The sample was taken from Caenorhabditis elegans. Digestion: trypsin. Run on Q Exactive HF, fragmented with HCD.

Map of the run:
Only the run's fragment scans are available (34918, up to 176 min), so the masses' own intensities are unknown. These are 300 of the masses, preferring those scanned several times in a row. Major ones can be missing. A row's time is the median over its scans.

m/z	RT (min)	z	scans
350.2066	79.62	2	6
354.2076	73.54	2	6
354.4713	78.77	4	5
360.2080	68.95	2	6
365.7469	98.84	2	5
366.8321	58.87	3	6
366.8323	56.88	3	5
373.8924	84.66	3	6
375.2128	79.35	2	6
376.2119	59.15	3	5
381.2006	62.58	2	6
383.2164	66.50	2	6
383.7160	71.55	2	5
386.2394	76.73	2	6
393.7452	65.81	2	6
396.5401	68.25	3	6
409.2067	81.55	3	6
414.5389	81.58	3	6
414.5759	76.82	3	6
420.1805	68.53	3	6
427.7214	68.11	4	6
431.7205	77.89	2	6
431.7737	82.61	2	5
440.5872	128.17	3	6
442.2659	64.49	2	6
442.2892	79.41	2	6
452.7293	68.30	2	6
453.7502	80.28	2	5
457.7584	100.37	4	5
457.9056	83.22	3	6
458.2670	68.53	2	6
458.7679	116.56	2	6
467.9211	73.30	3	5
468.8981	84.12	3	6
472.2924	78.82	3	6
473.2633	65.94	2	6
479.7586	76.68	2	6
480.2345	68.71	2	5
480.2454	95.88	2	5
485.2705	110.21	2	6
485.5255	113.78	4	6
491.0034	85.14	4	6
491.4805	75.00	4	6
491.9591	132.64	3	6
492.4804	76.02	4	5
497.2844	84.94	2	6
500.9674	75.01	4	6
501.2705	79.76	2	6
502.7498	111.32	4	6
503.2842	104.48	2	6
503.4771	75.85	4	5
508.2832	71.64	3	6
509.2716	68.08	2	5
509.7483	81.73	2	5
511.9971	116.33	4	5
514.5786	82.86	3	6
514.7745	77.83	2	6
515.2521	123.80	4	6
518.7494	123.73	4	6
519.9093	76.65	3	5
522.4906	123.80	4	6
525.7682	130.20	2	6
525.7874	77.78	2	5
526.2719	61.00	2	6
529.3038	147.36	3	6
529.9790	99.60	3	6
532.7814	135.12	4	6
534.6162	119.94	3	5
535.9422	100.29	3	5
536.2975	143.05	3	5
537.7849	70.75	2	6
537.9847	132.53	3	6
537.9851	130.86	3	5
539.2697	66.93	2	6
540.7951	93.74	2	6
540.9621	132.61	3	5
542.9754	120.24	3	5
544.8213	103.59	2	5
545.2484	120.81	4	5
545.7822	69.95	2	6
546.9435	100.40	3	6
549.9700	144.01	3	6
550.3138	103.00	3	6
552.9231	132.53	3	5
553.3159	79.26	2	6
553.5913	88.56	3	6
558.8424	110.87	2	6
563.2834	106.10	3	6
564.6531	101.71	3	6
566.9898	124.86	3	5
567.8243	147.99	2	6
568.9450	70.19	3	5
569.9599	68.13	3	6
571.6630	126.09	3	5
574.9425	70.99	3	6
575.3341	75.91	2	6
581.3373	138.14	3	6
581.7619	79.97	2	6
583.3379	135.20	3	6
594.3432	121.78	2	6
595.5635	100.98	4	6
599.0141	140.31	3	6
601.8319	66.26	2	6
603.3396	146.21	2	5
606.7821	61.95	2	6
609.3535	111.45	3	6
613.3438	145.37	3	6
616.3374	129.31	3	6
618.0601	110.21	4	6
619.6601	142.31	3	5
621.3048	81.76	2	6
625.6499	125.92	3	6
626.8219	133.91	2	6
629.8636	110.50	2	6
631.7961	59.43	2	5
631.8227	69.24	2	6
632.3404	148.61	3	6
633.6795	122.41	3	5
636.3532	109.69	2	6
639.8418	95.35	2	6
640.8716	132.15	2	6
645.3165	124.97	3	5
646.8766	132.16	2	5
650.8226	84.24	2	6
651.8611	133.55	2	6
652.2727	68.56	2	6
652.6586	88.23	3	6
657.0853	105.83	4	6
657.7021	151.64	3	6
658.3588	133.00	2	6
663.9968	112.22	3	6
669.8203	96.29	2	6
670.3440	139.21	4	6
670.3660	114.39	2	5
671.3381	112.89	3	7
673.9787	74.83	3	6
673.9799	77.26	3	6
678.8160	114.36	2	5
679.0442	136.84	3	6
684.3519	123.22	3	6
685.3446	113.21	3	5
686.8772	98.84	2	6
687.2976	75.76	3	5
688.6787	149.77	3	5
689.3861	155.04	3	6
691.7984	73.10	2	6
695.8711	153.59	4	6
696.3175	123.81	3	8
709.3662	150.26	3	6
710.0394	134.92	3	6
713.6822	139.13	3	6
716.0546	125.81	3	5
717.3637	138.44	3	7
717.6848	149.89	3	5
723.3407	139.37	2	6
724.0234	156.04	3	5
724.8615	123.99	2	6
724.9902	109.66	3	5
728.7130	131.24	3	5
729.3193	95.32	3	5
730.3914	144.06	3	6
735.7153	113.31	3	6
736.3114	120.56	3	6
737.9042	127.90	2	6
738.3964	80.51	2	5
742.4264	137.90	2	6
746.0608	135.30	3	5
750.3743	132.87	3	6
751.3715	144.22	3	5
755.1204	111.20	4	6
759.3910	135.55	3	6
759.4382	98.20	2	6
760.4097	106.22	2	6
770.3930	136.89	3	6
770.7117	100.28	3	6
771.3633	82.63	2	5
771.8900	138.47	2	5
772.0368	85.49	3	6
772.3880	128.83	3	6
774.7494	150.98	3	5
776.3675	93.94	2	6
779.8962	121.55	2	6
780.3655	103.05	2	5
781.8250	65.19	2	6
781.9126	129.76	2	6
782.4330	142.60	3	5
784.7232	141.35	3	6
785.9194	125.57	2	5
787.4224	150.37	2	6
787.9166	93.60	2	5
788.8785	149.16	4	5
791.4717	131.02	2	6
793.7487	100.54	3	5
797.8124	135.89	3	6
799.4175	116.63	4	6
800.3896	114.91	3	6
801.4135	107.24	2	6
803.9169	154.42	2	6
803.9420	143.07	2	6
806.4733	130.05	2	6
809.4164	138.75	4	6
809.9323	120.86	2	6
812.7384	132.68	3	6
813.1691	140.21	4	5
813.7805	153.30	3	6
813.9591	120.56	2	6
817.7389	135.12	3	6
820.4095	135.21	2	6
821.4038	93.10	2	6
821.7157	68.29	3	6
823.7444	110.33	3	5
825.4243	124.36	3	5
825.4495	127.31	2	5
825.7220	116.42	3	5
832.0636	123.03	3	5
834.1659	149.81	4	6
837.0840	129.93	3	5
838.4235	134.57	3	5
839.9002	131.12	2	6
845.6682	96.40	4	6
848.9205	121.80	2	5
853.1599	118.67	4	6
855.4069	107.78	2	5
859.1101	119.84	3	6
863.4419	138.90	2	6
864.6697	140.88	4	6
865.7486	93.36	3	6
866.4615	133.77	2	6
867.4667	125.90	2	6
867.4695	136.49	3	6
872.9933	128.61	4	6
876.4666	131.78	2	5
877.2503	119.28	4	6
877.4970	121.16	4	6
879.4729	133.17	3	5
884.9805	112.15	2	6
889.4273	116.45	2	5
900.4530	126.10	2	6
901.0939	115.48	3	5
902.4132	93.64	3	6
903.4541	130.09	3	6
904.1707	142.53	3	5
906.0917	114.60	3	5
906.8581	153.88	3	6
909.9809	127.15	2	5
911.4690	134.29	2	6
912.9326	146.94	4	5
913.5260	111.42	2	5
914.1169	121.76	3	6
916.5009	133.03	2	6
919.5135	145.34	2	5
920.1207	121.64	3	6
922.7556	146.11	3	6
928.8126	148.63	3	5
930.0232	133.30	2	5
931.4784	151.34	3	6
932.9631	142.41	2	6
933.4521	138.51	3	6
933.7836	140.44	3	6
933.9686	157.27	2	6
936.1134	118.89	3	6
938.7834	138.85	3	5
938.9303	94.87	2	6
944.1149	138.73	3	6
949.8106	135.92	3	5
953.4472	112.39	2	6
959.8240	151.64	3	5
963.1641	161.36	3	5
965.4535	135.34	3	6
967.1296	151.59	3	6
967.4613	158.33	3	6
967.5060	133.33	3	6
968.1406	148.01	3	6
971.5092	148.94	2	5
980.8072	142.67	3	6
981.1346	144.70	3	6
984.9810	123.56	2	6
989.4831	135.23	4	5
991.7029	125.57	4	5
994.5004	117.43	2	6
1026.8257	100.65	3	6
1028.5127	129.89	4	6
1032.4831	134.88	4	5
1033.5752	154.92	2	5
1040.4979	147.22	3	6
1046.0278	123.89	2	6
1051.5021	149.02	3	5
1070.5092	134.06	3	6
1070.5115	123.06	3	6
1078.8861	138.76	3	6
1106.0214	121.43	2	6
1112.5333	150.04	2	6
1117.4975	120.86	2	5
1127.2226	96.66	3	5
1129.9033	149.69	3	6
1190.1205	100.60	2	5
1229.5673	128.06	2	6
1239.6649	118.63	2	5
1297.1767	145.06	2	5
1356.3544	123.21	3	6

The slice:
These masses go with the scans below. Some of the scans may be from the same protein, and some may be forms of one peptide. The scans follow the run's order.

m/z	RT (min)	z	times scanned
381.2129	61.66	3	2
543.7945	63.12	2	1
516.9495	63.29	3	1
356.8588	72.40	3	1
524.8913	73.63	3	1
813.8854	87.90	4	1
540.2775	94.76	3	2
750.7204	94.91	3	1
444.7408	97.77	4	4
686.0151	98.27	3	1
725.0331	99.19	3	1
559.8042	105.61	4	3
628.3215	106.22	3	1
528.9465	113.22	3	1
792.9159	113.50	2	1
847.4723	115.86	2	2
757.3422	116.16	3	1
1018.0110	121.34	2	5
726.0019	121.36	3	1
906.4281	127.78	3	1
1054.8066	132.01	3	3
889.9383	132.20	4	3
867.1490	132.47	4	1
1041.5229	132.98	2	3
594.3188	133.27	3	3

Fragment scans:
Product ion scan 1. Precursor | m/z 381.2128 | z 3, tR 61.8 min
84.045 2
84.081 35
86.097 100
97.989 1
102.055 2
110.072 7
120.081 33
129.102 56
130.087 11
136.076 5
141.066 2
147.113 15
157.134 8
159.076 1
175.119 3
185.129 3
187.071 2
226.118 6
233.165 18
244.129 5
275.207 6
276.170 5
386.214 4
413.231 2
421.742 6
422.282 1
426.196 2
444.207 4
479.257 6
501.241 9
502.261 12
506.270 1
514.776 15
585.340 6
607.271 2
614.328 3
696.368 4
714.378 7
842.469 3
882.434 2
Best candidate: LADKEYFKK (confidence 99%)
From: RNAi-Induced Longevity (ril-1, O17694)
Peak identities: 84.045 imm. E-H2O | 84.081 imm. K-NH3 | 86.097 imm. L/I | 102.055 imm. E | 120.081 imm. F | 129.102 y1-H2O | 130.087 y1-NH3 | 136.076 imm. Y | 147.113 y1 | 157.134 a2 | 159.076 int(AD-CO) | 185.129 b2 | 187.071 int(AD) | 244.129 int(DK) | 275.207 y2 | 276.170 int(FK) | 413.231 y6-NH3++ | 421.742 y6++ | 422.282 y3 | 444.207 int(ADKE) | 479.257 y7++ | 514.776 y8++ | 585.340 y4 | 696.368 y5-H2O | 714.378 y5 | 842.469 y6

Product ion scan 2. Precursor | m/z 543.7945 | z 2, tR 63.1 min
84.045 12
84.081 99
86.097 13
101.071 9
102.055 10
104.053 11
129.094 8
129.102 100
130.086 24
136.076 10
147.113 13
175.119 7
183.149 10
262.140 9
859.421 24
Best candidate: KVATYYVDK (confidence 90%)
From: Very long-chain specific acyl-CoA dehydrogenase, mitochondrial (acdh-12, Q19057)
Peak identities: 84.081 imm. K-NH3 | 129.102 y1-H2O | 130.086 y1-NH3 | 136.076 imm. Y | 147.113 y1 | 262.140 y2 | 859.421 y7

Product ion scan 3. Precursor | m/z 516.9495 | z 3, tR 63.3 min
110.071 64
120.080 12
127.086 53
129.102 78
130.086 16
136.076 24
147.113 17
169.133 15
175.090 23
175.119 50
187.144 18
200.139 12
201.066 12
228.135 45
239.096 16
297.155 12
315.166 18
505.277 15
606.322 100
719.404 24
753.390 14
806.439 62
Best candidate: no peptide assigned

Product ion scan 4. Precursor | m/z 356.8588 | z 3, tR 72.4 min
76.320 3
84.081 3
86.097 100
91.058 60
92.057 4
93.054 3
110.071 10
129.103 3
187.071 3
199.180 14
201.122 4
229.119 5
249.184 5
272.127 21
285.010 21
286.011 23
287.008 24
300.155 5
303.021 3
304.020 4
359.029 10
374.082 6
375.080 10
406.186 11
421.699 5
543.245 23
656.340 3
Best candidate: LLDAIHAC[Carbamidomethyl]R (confidence 99%)
From: GDP-mannose 4,6 dehydratase 1 (bre-1, Q18801) (or a close relative)
Peak identities: 86.097 imm. L/I | 110.071 imm. H | 187.071 int(DA) | 199.180 a2 | 201.122 int(LD-CO) | 229.119 int(LD) | 272.127 y4++ | 300.155 int(LDA) | 406.186 y3 | 421.699 y7++ | 543.245 y4

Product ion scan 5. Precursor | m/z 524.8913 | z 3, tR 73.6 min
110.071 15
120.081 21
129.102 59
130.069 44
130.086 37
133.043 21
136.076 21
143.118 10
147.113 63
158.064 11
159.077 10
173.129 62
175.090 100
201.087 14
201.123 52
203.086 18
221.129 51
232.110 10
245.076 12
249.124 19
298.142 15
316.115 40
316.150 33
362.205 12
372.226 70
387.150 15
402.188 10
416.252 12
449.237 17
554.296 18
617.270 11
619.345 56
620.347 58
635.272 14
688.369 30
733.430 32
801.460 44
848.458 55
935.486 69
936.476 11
Best candidate: not identified

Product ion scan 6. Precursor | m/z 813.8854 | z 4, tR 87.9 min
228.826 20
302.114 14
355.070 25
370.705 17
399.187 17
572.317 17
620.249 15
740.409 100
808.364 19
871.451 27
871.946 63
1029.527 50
Best candidate: WDETPAHSTGAADATPSVDKWSTTPAAQTPR (confidence 60%)
From: Splicing factor 3B subunit 1 domain-containing protein (sftb-1, G5EEQ8), if the peptide is right
Peak identities: 302.114 b2 | 370.705 y7++ | 399.187 int(ETPA) | 572.317 y5 | 740.409 y7 | 871.451 y16++ | 1029.527 y10

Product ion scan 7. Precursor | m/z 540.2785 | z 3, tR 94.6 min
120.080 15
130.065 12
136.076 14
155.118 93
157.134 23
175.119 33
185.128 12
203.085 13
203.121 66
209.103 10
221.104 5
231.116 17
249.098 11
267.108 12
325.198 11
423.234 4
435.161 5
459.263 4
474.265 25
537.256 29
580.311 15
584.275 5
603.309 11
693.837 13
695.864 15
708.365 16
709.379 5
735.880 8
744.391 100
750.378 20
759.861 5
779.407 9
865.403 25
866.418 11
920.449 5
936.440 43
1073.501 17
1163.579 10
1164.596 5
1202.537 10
Best candidate: MPARPWTAQEYLR (confidence 99%)
From: RNAi-Induced Longevity (ril-1, O17694)
Peak identities: 136.076 imm. Y | 175.119 y1 | 325.198 int(PAR) | 580.311 y4 | 695.864 y11++ | 708.365 y5 | 709.379 int(PARPWT) | 735.880 y12-NH3++ | 744.391 y12++ | 779.407 y6 | 1163.579 y9
Likely co-fragmented peptide: VMAIEHADFEGIER/3 at m/z 539.59, with 231.116 b2 | 474.265 y4 | 603.309 y5 | 750.378 y6 | 865.403 y7 | 936.440 y8 | 1073.501 y9 | 1202.537 y10

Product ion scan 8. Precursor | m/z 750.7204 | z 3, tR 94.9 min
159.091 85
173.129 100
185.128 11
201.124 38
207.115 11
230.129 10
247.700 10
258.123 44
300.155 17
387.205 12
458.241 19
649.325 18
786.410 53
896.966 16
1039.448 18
Best candidate: TVWAIQGC[Carbamidomethyl]GVHGVVPATGNAQK (confidence 60%)
From: 3'(2'),5'-bisphosphate nucleotidase 1 (bpnt-1, Q23493), if the peptide is right
Peak identities: 159.091 imm. W | 173.129 a2 | 185.128 int(AI) | 201.124 b2 | 230.129 int(WA-CO) | 258.123 int(WA) | 387.205 b3 | 458.241 b4 | 786.410 y8 | 896.966 y18++

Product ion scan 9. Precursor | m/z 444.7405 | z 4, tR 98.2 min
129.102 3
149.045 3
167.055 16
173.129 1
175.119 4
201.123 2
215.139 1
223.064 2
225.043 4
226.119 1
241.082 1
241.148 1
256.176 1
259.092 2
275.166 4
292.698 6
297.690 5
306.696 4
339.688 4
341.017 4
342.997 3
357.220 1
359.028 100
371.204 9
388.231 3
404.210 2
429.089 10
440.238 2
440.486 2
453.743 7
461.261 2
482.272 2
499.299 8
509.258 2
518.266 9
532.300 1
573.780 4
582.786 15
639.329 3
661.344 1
Best candidate: unassigned

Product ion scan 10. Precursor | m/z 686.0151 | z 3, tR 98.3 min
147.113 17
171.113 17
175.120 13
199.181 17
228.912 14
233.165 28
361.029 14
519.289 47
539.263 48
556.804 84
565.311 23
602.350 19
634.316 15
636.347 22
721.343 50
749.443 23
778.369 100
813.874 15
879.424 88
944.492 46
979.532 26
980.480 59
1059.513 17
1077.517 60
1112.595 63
Best candidate: KFAAFALTEPTTGSDASSVR (confidence 99%)
From: Very long-chain specific acyl-CoA dehydrogenase, mitochondrial (acdh-12, Q19057)
Peak identities: 175.120 y1 | 519.289 y5 | 539.263 y11++ | 565.311 b5 | 634.316 y6 | 636.347 b6 | 721.343 y7 | 749.443 b7 | 778.369 y8 | 879.424 y9 | 979.532 b9 | 980.480 y10 | 1059.513 y11-H2O | 1077.517 y11

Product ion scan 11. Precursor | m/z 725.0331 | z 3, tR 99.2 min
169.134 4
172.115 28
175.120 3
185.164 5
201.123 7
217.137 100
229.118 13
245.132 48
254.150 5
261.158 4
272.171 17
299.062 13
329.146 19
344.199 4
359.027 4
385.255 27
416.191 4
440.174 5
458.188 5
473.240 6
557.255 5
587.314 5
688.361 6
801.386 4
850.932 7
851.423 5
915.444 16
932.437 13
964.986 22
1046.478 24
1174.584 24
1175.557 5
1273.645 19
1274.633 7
Best candidate: MLVEVNDVVKNDETSDIPR (confidence 99%)
From: Very long-chain specific acyl-CoA dehydrogenase, mitochondrial (acdh-12, Q19057)
Peak identities: 175.120 y1 | 201.123 int(VE-CO) | 217.137 a2 | 229.118 int(VE) | 245.132 b2 | 272.171 y2 | 329.146 int(VND) | 344.199 b3 | 385.255 y3 | 458.188 int(EVND) | 473.240 b4 | 587.314 y5 | 688.361 y6 | 801.386 b7 | 850.932 y15++ | 915.444 y16++ | 932.437 y8 | 964.986 y17++ | 1046.478 y9 | 1174.584 y10 | 1273.645 y11

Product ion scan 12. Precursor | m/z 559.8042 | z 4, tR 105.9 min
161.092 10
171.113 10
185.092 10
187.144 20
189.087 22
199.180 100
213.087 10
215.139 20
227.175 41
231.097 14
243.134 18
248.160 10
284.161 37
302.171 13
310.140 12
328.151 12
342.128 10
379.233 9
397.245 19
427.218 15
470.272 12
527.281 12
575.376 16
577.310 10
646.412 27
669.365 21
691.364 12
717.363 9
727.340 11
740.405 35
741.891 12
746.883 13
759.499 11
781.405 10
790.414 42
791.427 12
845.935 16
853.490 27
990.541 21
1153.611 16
Best candidate: LISTIEPTEVYHLAAQSHVK (confidence 99%)
From: GDP-mannose 4,6 dehydratase 1 (bre-1, Q18801)
Peak identities: 161.092 int(ST-CO) | 187.144 int(TI-CO) | 189.087 int(ST) | 199.180 a2 | 213.087 int(TE-H2O) | 215.139 int(TI) | 227.175 b2 | 231.097 int(TE) | 243.134 int(IE) | 284.161 int(IST-H2O) | 302.171 int(IST) | 310.140 int(EPT-H2O) | 328.151 int(EPT) | 397.245 b4-H2O | 427.218 int(PTEV) | 470.272 y4 | 527.281 y14+++ | 577.310 y10++ | 669.365 y6 | 691.364 y12++ | 727.340 int(PTEVYH) | 740.405 y7 | 741.891 y13++ | 781.405 y14-H2O++ | 790.414 y14++ | 845.935 y15-H2O++ | 853.490 y8 | 990.541 y9 | 1153.611 y10

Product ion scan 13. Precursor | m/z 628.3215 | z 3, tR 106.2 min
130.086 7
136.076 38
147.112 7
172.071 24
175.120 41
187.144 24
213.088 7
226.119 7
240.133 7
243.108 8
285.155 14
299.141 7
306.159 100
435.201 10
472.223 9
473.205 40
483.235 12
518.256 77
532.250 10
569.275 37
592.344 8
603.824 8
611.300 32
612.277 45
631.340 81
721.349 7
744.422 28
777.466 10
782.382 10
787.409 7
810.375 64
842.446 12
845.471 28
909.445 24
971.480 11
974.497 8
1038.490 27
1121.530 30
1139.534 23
Best candidate: YYRPTEVETLLGNAEK (confidence 99%)
From: GDP-mannose 4,6 dehydratase 1 (bre-1, Q18801)
Peak identities: 130.086 y1-NH3 | 136.076 imm. Y | 147.112 y1 | 172.071 int(GN) | 243.108 int(GNA) | 285.155 int(LGN) | 299.141 a2 | 483.235 b3 | 518.256 y5 | 631.340 y6 | 744.422 y7 | 782.382 a6 | 810.375 b6 | 845.471 y8 | 909.445 b7 | 1038.490 b8 | 1121.530 b9-H2O | 1139.534 b9

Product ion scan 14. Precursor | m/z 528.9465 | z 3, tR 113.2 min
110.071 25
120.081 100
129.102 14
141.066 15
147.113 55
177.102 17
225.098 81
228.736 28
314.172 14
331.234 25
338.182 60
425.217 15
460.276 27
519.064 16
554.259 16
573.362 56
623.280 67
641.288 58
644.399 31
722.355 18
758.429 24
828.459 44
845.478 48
Best candidate: SHLSESVSNALEALK (confidence 99%)
From: 3'(2'),5'-bisphosphate nucleotidase 1 (bpnt-1, Q23493)
Peak identities: 110.071 imm. H | 129.102 y1-H2O | 147.113 y1 | 225.098 b2 | 314.172 int(ALE) | 331.234 y3 | 338.182 b3 | 425.217 b4 | 460.276 y4 | 554.259 b5 | 573.362 y5 | 623.280 b6-H2O | 641.288 b6 | 644.399 y6 | 722.355 b7-H2O | 845.478 y8

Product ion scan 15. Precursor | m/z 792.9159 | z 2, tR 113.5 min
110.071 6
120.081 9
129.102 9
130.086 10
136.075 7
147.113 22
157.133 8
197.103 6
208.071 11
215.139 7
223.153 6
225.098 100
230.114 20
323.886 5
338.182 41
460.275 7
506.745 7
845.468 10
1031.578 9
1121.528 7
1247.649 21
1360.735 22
The same neutral mass as scan 14, in a different charge state and at about the same time. The peaks in common include scan 14's b2, b3, y1, y4 and y8.
Best candidate: SHLSESVSNALEALK (confidence 99%)
From: 3'(2'),5'-bisphosphate nucleotidase 1 (bpnt-1, Q23493)
Peak identities: 110.071 imm. H | 129.102 y1-H2O | 130.086 y1-NH3 | 147.113 y1 | 197.103 a2 | 225.098 b2 | 338.182 b3 | 460.275 y4 | 845.468 y8 | 1031.578 y10 | 1247.649 y12 | 1360.735 y13

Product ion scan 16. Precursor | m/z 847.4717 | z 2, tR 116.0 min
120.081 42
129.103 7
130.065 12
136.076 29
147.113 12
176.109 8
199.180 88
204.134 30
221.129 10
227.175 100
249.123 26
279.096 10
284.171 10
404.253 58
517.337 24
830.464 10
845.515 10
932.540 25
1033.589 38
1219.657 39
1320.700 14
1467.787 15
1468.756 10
Best candidate: ILFTGETSSQIISLGK (confidence 99%)
From: WD_REPEATS_REGION domain-containing protein (npp-23, Q17872)
Peak identities: 120.081 imm. F | 129.103 y1-H2O | 147.113 y1 | 199.180 a2 | 204.134 y2 | 221.129 int(FT-CO) | 227.175 b2 | 249.123 int(FT) | 404.253 y4 | 517.337 y5 | 845.515 y8 | 932.540 y9 | 1033.589 y10 | 1219.657 y12 | 1320.700 y13 | 1467.787 y14

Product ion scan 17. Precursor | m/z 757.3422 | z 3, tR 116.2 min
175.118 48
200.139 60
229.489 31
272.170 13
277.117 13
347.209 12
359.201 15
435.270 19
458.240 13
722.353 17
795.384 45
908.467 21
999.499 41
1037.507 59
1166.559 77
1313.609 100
Best candidate: EAYNMFAC[Carbamidomethyl]NGILFNHESPR (confidence 90%)
From: GDP-mannose 4,6 dehydratase 1 (bre-1, Q18801)
Peak identities: 175.118 y1 | 272.170 y2 | 359.201 y3 | 722.353 y12++ | 999.499 y8
Likely co-fragmented peptide: AKFEELNMDLFR/2 at m/z 756.88, with 200.139 b2 | 347.209 b3 | 435.270 y3 | 795.384 y6 | 908.467 y7 | 1037.507 y8 | 1313.609 y10

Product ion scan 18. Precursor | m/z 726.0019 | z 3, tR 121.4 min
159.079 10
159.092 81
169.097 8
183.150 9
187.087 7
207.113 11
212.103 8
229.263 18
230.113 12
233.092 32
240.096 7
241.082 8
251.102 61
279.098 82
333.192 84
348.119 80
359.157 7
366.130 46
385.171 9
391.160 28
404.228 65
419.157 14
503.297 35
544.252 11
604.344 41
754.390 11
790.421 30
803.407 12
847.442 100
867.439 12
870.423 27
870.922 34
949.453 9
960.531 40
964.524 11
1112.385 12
Best candidate: none found

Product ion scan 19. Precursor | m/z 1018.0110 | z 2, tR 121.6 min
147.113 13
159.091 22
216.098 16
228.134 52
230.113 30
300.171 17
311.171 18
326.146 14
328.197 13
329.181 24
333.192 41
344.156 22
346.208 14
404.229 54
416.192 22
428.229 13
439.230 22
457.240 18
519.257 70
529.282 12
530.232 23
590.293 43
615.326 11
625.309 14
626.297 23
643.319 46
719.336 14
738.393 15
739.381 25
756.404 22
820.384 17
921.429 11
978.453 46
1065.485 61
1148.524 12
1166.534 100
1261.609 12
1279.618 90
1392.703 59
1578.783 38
Best candidate: not identified

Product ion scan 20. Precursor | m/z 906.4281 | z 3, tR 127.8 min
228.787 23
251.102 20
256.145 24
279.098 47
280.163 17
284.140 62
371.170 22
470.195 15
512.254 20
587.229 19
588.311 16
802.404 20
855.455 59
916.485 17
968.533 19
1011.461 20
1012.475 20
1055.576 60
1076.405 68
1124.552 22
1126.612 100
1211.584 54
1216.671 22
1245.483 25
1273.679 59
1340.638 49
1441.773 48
Best candidate: ISPWIDC[Carbamidomethyl]DSSDPAFASLSEEHLLK (confidence 90%)
From: Protein arginine N-methyltransferase 5 (prmt-5, P46580)
Peak identities: 280.163 b3-H2O | 371.170 int(SPW) | 512.254 int(PWID) | 855.455 y7 | 968.533 y8 | 1055.576 y9 | 1126.612 y10 | 1273.679 y11 | 1441.773 y13

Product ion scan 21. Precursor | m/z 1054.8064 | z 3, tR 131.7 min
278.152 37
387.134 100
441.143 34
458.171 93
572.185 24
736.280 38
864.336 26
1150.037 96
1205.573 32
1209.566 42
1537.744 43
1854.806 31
Best candidate: C[Carbamidomethyl]PEAMFQPSFLGMESAGIHETSYNSIMK (confidence 90%)
From: Actin-1 (act-1, P0DM41)
Peak identities: 278.152 y2 | 387.134 b3 | 458.171 b4 | 736.280 b6 | 864.336 b7 | 1150.037 y21++ | 1205.573 y22-NH3++ | 1209.566 y10 | 1537.744 y14 | 1854.806 y17

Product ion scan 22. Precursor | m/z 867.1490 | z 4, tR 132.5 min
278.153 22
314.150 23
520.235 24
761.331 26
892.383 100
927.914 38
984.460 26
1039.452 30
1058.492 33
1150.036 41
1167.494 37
Compared with scan 21, the neutral mass is about 303.17 Da heavier. The peaks in common include scan 21's y2 and y21++. Moved by the same mass: that scan's b4 to 761.331 (b6 here), b6 to 1039.452 (b8 here), b7 to 1167.494 (b9 here).
Best candidate: FRC[Carbamidomethyl]PEAMFQPSFLGMESAGIHETSYNSIMK (confidence 60%)
From: Actin-1 (act-1, P0DM41), if the peptide is right
Peak identities: 278.153 y2 | 520.235 b8++ | 761.331 b6 | 892.383 b7 | 927.914 y17++ | 984.460 y18++ | 1039.452 b8 | 1150.036 y21++ | 1167.494 b9

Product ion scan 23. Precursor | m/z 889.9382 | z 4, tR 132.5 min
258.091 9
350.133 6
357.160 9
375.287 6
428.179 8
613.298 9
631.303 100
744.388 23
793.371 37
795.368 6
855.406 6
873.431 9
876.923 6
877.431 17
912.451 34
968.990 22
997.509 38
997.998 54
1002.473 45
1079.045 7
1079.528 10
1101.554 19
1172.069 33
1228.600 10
Best candidate: ILGC[Carbamidomethyl]RPVASVDHFNADALGYADLVEEIPTGGDGK (confidence 90%)
From: T-complex protein 1 subunit delta (cct-4, P47208)
Peak identities: 350.133 int(YAD) | 428.179 int(PTGGD) | 613.298 y7-H2O | 631.303 y7 | 744.388 y8 | 855.406 y9-H2O | 873.431 y9 | 876.923 b16++ | 912.451 b17++ | 968.990 b18++ | 997.509 b19++ | 1002.473 y10 | 1079.045 b20++ | 1101.554 y11 | 1172.069 b22++ | 1228.600 b23++

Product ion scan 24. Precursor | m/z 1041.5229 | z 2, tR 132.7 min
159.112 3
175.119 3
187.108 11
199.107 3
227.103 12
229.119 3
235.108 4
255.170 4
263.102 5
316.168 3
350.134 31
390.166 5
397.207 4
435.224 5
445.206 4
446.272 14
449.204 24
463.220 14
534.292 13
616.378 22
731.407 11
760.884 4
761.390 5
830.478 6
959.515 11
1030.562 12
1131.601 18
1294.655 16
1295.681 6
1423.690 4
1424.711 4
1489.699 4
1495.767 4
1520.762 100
Best candidate: VSFDLPEYTAEVDAVGTLR (confidence 99%)
From: GDP-mannose 4,6 dehydratase 1 (bre-1, Q18801) (or a close relative)
Peak identities: 159.112 a2 | 175.119 y1 | 187.108 b2 | 199.107 int(PE-CO) | 227.103 int(PE) | 229.119 int(DL) | 235.108 int(SF) | 263.102 int(FD) | 316.168 b3-H2O | 350.134 int(SFD) | 390.166 int(PEY) | 446.272 y4 | 449.204 b4 | 463.220 int(SFDL) | 616.378 y6 | 731.407 y7 | 760.884 y14++ | 761.390 y14++ 13C | 830.478 y8 | 959.515 y9 | 1030.562 y10 | 1131.601 y11 | 1294.655 y12 | 1520.762 y14

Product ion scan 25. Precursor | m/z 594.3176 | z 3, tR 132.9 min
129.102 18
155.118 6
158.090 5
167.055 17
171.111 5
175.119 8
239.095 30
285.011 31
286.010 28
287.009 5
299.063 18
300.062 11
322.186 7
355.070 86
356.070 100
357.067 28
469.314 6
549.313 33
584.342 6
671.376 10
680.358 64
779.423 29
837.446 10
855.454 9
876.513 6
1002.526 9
Best candidate: KVAAVDSPSFVMNLFR (confidence 99%)
From: Very long-chain specific acyl-CoA dehydrogenase, mitochondrial (acdh-12, Q19057)
Peak identities: 158.090 y1-NH3 | 175.119 y1 | 322.186 y2 | 469.314 b5 | 549.313 y4 | 584.342 b6 | 671.376 b7 | 680.358 y5 | 779.423 y6 | 837.446 b9-H2O | 855.454 b9 | 1002.526 b10

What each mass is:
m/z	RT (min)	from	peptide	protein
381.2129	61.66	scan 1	LADKEYFKK	ril-1
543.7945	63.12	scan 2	KVATYYVDK	acdh-12
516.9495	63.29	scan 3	no label	-
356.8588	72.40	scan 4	LLDAIHAC[Carbamidomethyl]R	bre-1 (or a close relative)
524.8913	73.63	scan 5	no label	-
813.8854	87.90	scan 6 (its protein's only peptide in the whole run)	WDETPAHSTGAADATPSVDKWSTTPAAQTPR (uncertain)	sftb-1, if the peptide is right (rests on one peptide)
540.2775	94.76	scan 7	MPARPWTAQEYLR	ril-1
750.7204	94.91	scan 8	TVWAIQGC[Carbamidomethyl]GVHGVVPATGNAQK (uncertain)	bpnt-1, if the peptide is right
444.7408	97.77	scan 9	no label	-
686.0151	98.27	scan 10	KFAAFALTEPTTGSDASSVR	acdh-12
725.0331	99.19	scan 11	MLVEVNDVVKNDETSDIPR	acdh-12
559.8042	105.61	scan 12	LISTIEPTEVYHLAAQSHVK	bre-1
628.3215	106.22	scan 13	YYRPTEVETLLGNAEK	bre-1
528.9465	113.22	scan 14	SHLSESVSNALEALK	bpnt-1
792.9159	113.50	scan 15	SHLSESVSNALEALK	bpnt-1
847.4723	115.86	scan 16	ILFTGETSSQIISLGK	npp-23
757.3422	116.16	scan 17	EAYNMFAC[Carbamidomethyl]NGILFNHESPR	bre-1
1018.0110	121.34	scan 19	no label	-
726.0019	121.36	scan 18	no label	-
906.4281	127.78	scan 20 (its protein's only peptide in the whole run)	ISPWIDC[Carbamidomethyl]DSSDPAFASLSEEHLLK	prmt-5 (rests on one peptide)
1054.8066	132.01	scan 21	C[Carbamidomethyl]PEAMFQPSFLGMESAGIHETSYNSIMK	act-1
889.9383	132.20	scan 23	ILGC[Carbamidomethyl]RPVASVDHFNADALGYADLVEEIPTGGDGK	cct-4
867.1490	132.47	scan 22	FRC[Carbamidomethyl]PEAMFQPSFLGMESAGIHETSYNSIMK (uncertain)	act-1, if the peptide is right
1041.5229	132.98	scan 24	VSFDLPEYTAEVDAVGTLR	bre-1 (or a close relative)
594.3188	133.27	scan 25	KVAAVDSPSFVMNLFR	acdh-12

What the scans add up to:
- Scans 1 and 7: 2 peptides of RNAi-Induced Longevity (ril-1, O17694). These scans cover residues 40-52 and 116-124 of its 139 residues.
- Scans 2, 10, 11 and 25: 4 peptides of Very long-chain specific acyl-CoA dehydrogenase, mitochondrial (acdh-12, Q19057). These scans cover residues 33-48, 81-99, 179-198 and 559-567 of its 613 residues.
- Scans 4, 12, 13, 17 and 24: 5 peptides of GDP-mannose 4,6 dehydratase 1 (bre-1, Q18801). These scans cover residues 124-171, 223-241 and 350-365 of its 399 residues. 2 of the peptides could also come from a close relative.